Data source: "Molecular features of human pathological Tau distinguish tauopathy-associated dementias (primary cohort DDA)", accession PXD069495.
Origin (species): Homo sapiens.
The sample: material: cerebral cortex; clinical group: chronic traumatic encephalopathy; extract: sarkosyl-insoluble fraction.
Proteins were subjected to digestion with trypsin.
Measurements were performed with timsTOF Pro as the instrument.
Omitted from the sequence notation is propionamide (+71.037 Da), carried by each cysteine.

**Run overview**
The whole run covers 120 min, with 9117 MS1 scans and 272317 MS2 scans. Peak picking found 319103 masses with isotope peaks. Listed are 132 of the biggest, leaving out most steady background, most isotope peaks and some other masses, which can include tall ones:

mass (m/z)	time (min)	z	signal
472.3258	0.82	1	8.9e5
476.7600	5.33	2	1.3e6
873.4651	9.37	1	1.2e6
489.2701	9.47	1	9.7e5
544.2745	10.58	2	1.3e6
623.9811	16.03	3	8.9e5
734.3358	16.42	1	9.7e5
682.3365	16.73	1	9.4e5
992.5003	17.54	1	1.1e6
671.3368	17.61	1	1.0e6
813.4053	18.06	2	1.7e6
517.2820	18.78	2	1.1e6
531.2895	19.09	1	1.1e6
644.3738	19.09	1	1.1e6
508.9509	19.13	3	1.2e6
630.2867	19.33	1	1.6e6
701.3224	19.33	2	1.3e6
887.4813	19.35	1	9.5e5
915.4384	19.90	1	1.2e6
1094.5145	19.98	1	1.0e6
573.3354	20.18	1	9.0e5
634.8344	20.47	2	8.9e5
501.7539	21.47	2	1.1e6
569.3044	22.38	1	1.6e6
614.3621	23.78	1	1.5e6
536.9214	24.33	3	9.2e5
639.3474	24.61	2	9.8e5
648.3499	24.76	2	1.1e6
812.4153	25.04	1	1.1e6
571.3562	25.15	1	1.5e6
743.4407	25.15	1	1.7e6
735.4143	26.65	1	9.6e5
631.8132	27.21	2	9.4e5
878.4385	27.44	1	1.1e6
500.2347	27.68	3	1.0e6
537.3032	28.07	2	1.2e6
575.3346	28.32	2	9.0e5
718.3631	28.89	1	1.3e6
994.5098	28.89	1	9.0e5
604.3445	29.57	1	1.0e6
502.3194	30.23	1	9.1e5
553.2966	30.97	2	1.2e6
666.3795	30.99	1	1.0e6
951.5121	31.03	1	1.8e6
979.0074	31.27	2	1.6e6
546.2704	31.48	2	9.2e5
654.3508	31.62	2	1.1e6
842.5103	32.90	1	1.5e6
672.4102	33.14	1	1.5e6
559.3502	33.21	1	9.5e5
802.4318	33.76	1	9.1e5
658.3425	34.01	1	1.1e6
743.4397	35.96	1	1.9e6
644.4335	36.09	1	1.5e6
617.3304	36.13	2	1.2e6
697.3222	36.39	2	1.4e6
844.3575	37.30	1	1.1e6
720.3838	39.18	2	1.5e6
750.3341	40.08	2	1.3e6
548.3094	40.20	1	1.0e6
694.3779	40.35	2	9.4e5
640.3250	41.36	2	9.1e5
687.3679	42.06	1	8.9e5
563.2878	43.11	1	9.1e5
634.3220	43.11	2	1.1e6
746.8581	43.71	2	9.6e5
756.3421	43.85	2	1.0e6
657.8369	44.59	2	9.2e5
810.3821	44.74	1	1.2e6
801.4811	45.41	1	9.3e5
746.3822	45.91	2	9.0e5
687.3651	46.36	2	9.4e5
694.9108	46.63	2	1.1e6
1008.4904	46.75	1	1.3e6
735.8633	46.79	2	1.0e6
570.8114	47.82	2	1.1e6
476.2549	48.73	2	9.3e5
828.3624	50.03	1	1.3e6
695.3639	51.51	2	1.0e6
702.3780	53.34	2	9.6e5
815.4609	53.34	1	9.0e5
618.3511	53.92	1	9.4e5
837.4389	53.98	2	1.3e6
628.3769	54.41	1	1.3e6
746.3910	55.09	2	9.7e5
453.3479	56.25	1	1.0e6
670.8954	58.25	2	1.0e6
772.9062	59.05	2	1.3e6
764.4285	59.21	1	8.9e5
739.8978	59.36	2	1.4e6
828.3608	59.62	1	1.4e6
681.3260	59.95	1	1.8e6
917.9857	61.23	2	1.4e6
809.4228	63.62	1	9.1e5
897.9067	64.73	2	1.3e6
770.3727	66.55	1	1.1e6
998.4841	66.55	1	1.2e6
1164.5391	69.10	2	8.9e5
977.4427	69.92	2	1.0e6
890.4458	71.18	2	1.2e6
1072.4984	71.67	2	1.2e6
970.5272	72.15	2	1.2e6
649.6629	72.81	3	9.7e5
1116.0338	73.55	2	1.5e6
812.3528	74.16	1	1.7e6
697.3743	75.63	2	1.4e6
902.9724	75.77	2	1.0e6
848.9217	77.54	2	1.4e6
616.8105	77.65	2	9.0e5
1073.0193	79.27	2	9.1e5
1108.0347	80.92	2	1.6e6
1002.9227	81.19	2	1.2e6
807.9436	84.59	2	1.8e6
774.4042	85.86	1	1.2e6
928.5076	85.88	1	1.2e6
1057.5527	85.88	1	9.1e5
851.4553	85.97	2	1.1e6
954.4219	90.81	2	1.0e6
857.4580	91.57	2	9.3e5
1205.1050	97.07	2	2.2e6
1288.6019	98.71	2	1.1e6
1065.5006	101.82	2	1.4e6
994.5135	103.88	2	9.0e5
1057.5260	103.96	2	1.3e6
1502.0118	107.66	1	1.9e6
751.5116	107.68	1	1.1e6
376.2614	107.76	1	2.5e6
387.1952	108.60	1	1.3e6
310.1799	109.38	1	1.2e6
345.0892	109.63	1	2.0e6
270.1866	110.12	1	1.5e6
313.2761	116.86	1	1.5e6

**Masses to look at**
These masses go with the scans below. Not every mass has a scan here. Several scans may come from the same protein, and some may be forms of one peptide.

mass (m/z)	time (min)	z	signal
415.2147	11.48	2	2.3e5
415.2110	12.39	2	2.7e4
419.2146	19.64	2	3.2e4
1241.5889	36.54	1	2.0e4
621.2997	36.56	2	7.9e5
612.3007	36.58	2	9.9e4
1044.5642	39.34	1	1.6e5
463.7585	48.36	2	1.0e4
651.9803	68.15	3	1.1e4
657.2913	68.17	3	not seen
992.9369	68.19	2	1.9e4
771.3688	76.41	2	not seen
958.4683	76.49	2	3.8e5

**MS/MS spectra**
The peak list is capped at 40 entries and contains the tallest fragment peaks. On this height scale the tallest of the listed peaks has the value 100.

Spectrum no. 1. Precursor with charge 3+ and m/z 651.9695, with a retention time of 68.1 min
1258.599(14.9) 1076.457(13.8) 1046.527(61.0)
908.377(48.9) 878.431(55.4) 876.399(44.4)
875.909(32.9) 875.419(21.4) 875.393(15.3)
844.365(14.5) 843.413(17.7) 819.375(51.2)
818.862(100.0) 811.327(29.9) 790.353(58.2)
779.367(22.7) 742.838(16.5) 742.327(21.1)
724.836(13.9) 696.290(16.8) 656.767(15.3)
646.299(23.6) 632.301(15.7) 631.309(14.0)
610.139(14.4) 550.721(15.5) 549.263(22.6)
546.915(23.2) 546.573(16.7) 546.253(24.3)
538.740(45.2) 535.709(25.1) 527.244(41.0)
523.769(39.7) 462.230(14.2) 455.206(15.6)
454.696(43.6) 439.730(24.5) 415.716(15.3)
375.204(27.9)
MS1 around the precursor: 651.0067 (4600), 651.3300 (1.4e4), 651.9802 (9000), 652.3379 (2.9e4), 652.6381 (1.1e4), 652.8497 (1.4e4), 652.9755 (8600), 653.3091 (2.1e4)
Top candidate: GFIGPGIDVPAPDM(ox)STGER with a sodium ion in place of a proton (+21.982 Da); the site is not settled, 0.90
Source protein: Glutamate dehydrogenase 1, mitochondrial (GLUD1, P00367)
Ions assigned: 462.230 (y4) | 549.263 (y5) | 696.290 (y6) | 811.327 (y7) | 908.377 (y8) | 454.696 (y8²⁺) | 1076.457 (y10) | 538.740 (y10²⁺) | 656.767 (y12²⁺) | 790.353 (y15²⁺) | 818.862 (y16²⁺) | 875.419 (y17²⁺) | 375.204 (b4) | 779.367 (b8) | 878.431 (b9) | 1046.527 (b11) | 1258.599 (b13) | 632.301 (y6-CH4SO) | 646.299 (parent-NH3³⁺)

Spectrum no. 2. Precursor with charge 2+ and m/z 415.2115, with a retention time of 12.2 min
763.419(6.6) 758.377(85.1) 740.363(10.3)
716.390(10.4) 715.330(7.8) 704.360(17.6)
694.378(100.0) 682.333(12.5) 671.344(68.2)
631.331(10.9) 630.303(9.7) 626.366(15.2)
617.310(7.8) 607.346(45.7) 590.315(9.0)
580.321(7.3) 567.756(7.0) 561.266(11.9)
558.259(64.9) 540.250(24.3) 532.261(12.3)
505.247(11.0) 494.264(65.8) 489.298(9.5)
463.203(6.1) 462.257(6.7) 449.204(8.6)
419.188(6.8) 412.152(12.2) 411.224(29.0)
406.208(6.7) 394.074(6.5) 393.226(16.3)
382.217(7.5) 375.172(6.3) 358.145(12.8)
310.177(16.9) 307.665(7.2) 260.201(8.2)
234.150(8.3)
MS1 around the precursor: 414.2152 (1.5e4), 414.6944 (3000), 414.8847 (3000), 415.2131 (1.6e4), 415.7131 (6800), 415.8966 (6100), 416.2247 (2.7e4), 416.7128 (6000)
Top candidate: ASLM(ox)TYK, 0.99
Source protein: Glutamate dehydrogenase 1, mitochondrial (GLUD1, P00367) (or a close relative)
Ions assigned: 310.177 (y2) | 411.224 (y3) | 558.259 (y4) | 671.344 (y5) | 758.377 (y6) | 494.264 (y4-CH4SO) | 540.250 (y4-H2O) | 607.346 (y5-CH4SO) | 694.378 (y6-CH4SO) | 740.363 (y6-H2O) | 406.208 (parent-H2O²⁺) | 412.152 (int(M(ox)TY)) | 449.204 (int(SLM(ox)T))

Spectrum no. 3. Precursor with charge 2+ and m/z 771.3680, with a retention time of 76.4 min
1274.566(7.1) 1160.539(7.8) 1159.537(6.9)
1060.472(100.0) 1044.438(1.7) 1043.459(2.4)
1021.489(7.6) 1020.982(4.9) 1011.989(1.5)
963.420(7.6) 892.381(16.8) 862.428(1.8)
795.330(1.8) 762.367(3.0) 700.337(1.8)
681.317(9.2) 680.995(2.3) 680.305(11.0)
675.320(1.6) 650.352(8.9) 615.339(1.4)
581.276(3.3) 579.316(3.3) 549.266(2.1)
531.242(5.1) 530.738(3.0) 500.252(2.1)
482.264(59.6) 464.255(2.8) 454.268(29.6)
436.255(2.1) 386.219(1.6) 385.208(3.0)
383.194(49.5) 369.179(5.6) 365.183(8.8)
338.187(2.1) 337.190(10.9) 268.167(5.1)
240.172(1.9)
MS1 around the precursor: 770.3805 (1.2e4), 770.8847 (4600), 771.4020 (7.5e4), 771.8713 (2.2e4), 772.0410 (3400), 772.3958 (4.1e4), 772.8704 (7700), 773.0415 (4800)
Top candidate: PGIDVPAPDMSTGER, 0.99
Source protein: Glutamate dehydrogenase 1, mitochondrial (GLUD1, P00367)
Ions assigned: 549.266 (y5) | 680.305 (y6) | 795.330 (y7) | 892.381 (y8) | 963.420 (y9) | 1060.472 (y10) | 530.738 (y10²⁺) | 1159.537 (y11) | 1274.566 (y12) | 268.167 (b3) | 383.194 (b4) | 482.264 (b5) | 579.316 (b6) | 650.352 (b7) | 862.428 (b9) | 531.242 (y5-H2O) | 1043.459 (y10-NH3) | 365.183 (b4-H2O) | 464.255 (b5-H2O) | 240.172 (a3) | 454.268 (a5) | 762.367 (parent-H2O²⁺) | 385.208 (int(GIDV)) | 1160.539 (y11 13C)

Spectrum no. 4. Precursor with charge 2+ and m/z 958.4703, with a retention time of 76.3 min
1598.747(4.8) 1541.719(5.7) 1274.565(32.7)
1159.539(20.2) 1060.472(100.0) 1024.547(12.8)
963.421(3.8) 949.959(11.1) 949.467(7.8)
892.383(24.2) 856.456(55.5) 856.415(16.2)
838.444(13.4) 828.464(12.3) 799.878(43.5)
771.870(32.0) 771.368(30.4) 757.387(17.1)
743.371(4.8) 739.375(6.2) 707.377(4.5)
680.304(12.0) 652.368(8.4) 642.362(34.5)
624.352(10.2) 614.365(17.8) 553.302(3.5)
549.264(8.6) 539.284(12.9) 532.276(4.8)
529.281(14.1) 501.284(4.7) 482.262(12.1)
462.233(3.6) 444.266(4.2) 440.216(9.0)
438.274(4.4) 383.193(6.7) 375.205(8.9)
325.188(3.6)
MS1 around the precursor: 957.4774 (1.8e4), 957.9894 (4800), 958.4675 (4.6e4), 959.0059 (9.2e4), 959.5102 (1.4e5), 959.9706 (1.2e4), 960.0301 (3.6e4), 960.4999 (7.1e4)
Against scan 3, this peptide measures about 374.20 Da heavier. Shared peaks include that scan's y5, y6, y8, y9, y10, y11 and y12. Moved by the same mass: scan 3's b3 to 642.362 (b7 here), b4 to 757.387 (b8 here), b5 to 856.456 (b9 here), b7 to 1024.547 (b11 here).
Top candidate: GFIGPGIDVPAPDMSTGER, 0.99
Source protein: Glutamate dehydrogenase 1, mitochondrial (GLUD1, P00367)
Ions assigned: 462.233 (y4) | 549.264 (y5) | 680.304 (y6) | 892.383 (y8) | 963.421 (y9) | 1060.472 (y10) | 1159.539 (y11) | 1274.565 (y12) | 1541.719 (y15) | 771.368 (y15²⁺) | 1598.747 (y16) | 799.878 (y16²⁺) | 856.415 (y17²⁺) | 375.205 (b4) | 529.281 (b6) | 642.362 (b7) | 757.387 (b8) | 856.456 (b9) | 1024.547 (b11) | 624.352 (b7-H2O) | 739.375 (b8-H2O) | 838.444 (b9-H2O) | 501.284 (a6) | 614.365 (a7) | 828.464 (a9) | 949.467 (parent-H2O²⁺) | 949.959 (parent-NH3²⁺) | 325.188 (int(IGPG)) | 383.193 (int(PGID)) | 482.262 (int(PGIDV)) | 771.870 (y15²⁺ 13C)

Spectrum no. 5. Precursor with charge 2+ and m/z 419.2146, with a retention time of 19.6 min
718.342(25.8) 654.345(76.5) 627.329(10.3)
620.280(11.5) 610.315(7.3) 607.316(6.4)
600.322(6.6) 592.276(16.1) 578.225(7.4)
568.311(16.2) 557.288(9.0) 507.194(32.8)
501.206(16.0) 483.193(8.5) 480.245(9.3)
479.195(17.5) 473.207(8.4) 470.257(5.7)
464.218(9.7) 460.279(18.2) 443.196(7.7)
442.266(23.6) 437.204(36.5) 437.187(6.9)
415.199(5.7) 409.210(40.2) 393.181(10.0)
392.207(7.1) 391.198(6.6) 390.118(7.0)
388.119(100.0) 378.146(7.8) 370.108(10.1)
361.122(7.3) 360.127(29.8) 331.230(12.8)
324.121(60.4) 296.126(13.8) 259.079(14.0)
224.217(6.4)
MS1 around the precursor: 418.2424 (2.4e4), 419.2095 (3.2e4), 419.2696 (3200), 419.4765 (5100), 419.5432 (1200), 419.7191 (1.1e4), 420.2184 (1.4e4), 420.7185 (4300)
Top candidate: FT(-h2o)M(ox)ELAK, 0.90
Source protein: Glutamate dehydrogenase 1, mitochondrial (GLUD1, P00367) (or a close relative)
Ions assigned: 460.279 (y4) | 607.316 (y5) | 378.146 (b3) | 507.194 (b4) | 620.280 (b5) | 442.266 (y4-H2O) | 443.196 (b4-CH4SO) | 479.195 (a4)

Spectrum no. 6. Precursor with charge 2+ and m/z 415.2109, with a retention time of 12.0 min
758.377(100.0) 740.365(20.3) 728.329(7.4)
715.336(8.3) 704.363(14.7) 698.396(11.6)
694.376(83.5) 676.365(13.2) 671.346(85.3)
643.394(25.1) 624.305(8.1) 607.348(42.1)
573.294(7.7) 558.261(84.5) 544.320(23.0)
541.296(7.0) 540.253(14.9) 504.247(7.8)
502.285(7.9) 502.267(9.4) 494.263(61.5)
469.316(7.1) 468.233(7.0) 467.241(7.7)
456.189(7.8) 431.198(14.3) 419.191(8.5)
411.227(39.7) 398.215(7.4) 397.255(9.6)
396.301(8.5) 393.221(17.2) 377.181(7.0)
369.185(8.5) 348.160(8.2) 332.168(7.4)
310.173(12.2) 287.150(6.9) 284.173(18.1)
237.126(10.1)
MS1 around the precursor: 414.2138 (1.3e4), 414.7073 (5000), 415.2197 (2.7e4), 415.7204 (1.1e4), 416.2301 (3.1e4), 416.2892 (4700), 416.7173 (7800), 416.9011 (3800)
Same precursor as scan 2 and at about the same time. The peaks in common include that scan's y2, y3, y4, y5 and y6.
Top candidate: ASLM(ox)TYK, 0.99
Source protein: Glutamate dehydrogenase 1, mitochondrial (GLUD1, P00367) (or a close relative)
Ions assigned: 310.173 (y2) | 411.227 (y3) | 558.261 (y4) | 671.346 (y5) | 758.377 (y6) | 419.191 (b4) | 393.221 (y3-H2O) | 494.263 (y4-CH4SO) | 540.253 (y4-H2O) | 607.348 (y5-CH4SO) | 694.376 (y6-CH4SO) | 740.365 (y6-H2O) | 348.160 (int(SLM(ox)))

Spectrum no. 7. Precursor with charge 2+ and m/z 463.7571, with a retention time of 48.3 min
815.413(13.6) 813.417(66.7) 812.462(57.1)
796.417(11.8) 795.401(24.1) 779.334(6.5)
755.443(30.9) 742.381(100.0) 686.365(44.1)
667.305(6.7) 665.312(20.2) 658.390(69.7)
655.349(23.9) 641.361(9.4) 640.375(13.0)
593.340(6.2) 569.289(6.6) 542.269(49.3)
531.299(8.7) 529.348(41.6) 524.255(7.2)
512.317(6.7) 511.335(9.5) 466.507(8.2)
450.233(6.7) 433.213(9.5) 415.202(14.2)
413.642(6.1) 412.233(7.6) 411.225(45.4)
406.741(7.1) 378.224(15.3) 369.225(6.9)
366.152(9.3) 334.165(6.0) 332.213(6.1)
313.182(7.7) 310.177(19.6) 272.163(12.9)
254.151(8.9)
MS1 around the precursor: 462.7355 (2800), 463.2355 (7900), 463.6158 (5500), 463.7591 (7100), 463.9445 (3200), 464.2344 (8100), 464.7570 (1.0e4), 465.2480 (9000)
Against scan 2, this peptide measures about 97.09 Da heavier. Recurring here: scan 2's y2 and y3. Moved by the same mass: scan 2's y4 to 655.349 (y5 here).
Top candidate: LASLMTYK, 0.99
Source protein: Glutamate dehydrogenase 1, mitochondrial (GLUD1, P00367) (or a close relative)
Ions assigned: 310.177 (y2) | 411.225 (y3) | 542.269 (y4) | 655.349 (y5) | 742.381 (y6) | 813.417 (y7) | 272.163 (b3) | 524.255 (y4-H2O) | 795.401 (y7-H2O) | 254.151 (b3-H2O) | 433.213 (int(SLMT))

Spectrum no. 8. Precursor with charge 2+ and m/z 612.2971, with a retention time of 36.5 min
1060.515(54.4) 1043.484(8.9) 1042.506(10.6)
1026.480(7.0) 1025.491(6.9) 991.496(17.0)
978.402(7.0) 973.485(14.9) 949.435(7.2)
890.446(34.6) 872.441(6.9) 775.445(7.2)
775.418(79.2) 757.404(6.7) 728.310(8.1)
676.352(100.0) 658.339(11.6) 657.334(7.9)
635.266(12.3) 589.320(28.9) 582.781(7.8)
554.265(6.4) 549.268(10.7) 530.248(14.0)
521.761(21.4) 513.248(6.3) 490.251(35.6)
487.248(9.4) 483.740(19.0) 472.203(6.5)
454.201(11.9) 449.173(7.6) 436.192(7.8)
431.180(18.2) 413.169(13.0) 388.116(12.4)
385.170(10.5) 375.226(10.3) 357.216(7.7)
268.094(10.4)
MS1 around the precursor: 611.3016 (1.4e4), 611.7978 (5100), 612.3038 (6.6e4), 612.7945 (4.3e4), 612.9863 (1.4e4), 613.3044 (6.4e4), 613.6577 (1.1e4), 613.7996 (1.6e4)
Top candidate: YS(-h2o)TDVSVDEVK, 0.45; alternatively YST(-h2o)DVSVDEVK, 0.40; alternatively none of these, 0.15
The doubt is over which residue is modified.
Source protein: Glutamate dehydrogenase 1, mitochondrial (GLUD1, P00367) (or a close relative)
Ions assigned for the first candidate: 375.226 (y3) | 490.251 (y4) | 589.320 (y5) | 676.352 (y6) | 775.418 (y7) | 890.446 (y8) | 991.496 (y9) | 1060.515 (y10) | 449.173 (b4) | 635.266 (b6) | 978.402 (b9) | 357.216 (y3-H2O) | 658.339 (y6-H2O) | 757.404 (y7-H2O) | 872.441 (y8-H2O) | 973.485 (y9-H2O) | 487.248 (y9-H2O²⁺) | 1042.506 (y10-H2O) | 1043.484 (y10-NH3) | 521.761 (y10-H2O²⁺) | 385.170 (int(S(-h2o)TDV)) | 431.180 (int(SVDE))

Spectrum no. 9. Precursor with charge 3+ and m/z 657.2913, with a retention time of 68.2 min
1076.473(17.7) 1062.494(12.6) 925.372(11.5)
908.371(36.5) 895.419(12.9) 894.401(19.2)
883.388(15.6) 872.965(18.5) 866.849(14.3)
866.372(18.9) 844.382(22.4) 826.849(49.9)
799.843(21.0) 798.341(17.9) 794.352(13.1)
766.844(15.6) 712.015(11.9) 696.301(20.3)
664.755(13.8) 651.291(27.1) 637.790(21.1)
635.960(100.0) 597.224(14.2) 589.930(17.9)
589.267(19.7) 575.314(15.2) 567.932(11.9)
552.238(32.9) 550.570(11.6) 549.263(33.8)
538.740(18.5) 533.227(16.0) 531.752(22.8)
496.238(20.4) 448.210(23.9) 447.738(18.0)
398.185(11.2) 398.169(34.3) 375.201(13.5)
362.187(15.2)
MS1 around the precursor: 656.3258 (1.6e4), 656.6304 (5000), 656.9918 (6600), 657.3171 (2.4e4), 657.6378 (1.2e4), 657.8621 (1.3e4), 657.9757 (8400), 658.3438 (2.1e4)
Top candidate: GFIGPGIDVPAPDM(ox)STGER and a calcium ion in place of two protons (+37.947 Da), position not fixed by the fragments, 0.40; alternatively none of these, 0.60
Source protein: Glutamate dehydrogenase 1, mitochondrial (GLUD1, P00367), if the peptide is right
Ions assigned: 549.263 (y5) | 696.301 (y6) | 908.371 (y8) | 1076.473 (y10) | 538.740 (y10²⁺) | 664.755 (y12²⁺) | 798.341 (y15²⁺) | 826.849 (y16²⁺) | 883.388 (y17²⁺) | 589.267 (y17³⁺) | 375.201 (b4) | 894.401 (b9) | 1062.494 (b11) | 844.382 (y8-CH4SO) | 635.960 (parent-CH4SO³⁺) | 651.291 (parent-H2O³⁺)

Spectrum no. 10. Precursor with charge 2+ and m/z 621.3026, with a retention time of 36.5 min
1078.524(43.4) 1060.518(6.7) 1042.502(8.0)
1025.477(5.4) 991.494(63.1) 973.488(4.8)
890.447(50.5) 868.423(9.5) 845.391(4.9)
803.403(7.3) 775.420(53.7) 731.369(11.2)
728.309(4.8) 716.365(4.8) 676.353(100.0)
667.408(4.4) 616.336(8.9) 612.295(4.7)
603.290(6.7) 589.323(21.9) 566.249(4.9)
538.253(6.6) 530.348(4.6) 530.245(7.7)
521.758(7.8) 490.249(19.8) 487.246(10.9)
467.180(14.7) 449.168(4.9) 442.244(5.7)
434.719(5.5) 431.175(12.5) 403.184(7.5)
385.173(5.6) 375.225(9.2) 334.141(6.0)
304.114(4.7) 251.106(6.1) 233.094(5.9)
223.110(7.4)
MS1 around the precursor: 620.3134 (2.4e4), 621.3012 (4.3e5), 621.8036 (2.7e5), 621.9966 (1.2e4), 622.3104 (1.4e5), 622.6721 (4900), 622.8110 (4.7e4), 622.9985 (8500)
Top candidate: YSTDVSVDEVK, 0.99
Source protein: Glutamate dehydrogenase 1, mitochondrial (GLUD1, P00367) (or a close relative)
Ions assigned: 375.225 (y3) | 490.249 (y4) | 589.323 (y5) | 676.353 (y6) | 775.420 (y7) | 890.447 (y8) | 991.494 (y9) | 1078.524 (y10) | 251.106 (b2) | 467.180 (b4) | 566.249 (b5) | 973.488 (y9-H2O) | 487.246 (y9-H2O²⁺) | 1060.518 (y10-H2O) | 233.094 (b2-H2O) | 334.141 (b3-H2O) | 449.168 (b4-H2O) | 223.110 (a2) | 538.253 (a5) | 612.295 (parent-H2O²⁺) | 304.114 (int(STD)) | 403.184 (int(STDV)) | 431.175 (int(SVDE))

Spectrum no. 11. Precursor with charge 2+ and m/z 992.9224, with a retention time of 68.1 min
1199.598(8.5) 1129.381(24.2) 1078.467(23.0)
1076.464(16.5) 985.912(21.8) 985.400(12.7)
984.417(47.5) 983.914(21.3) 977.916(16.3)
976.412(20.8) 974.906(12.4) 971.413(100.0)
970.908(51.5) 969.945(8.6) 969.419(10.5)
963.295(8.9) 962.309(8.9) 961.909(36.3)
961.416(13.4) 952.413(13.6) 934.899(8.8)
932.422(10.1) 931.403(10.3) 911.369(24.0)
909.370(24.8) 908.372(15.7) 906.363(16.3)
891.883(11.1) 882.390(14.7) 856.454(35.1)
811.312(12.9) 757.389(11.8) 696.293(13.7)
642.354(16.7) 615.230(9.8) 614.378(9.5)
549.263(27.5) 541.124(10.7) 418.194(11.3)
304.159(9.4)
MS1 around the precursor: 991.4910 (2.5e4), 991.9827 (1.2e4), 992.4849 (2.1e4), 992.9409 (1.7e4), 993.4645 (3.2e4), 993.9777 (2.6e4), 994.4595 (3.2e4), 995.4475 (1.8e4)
Top candidate: GFIGPGIDVPAPDM(ox)STGER plus an iron(III) ion in place of three protons (+52.911 Da), site not determined, 0.40; alternatively none of these, 0.60
Source protein: Glutamate dehydrogenase 1, mitochondrial (GLUD1, P00367), if the peptide is right
Ions assigned: 304.159 (y2) | 549.263 (y5) | 696.293 (y6) | 811.312 (y7) | 908.372 (y8) | 1076.464 (y10) | 642.354 (b7) | 909.370 (b9) | 961.416 (y9-H2O) | 983.914 (parent-H2O²⁺) | 984.417 (parent-NH3²⁺)

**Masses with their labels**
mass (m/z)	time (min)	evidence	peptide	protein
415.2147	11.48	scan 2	ASLM(ox)TYK	GLUD1 (or a close relative)
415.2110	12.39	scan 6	ASLM(ox)TYK	GLUD1 (or a close relative)
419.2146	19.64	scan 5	FT(-h2o)M(ox)ELAK	GLUD1 (or a close relative)
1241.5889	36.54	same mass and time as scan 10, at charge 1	YSTDVSVDEVK	GLUD1 (or a close relative)
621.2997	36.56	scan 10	YSTDVSVDEVK	GLUD1 (or a close relative)
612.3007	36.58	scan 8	YS(-h2o)TDVSVDEVK (site uncertain)	GLUD1 (or a close relative)
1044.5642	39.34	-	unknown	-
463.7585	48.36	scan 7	LASLMTYK	GLUD1 (or a close relative)
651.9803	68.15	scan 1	GFIGPGIDVPAPDM(ox)STGER with a sodium ion in place of a proton (+21.982 Da) (unlocalised)	GLUD1
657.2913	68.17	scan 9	GFIGPGIDVPAPDM(ox)STGER, carrying a calcium ion in place of two protons (+37.947 Da) at an undetermined site (only a guess)	GLUD1, if the peptide is right
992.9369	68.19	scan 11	GFIGPGIDVPAPDM(ox)STGER and an iron(III) ion in place of three protons (+52.911 Da), position not fixed by the fragments (only a guess)	GLUD1, if the peptide is right
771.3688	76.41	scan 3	PGIDVPAPDMSTGER	GLUD1
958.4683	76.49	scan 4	GFIGPGIDVPAPDMSTGER	GLUD1

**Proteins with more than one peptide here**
- Scans 1, 2, 3, 4, 5, 6, 7, 8 and 10: 6 peptides of Glutamate dehydrogenase 1, mitochondrial (GLUD1, P00367). These scans cover residues 152-162, 164-171, 205-211 and 213-231 of its 558 residues. 4 of the peptides could also come from a close relative. Scans 9 and 11 may belong here too.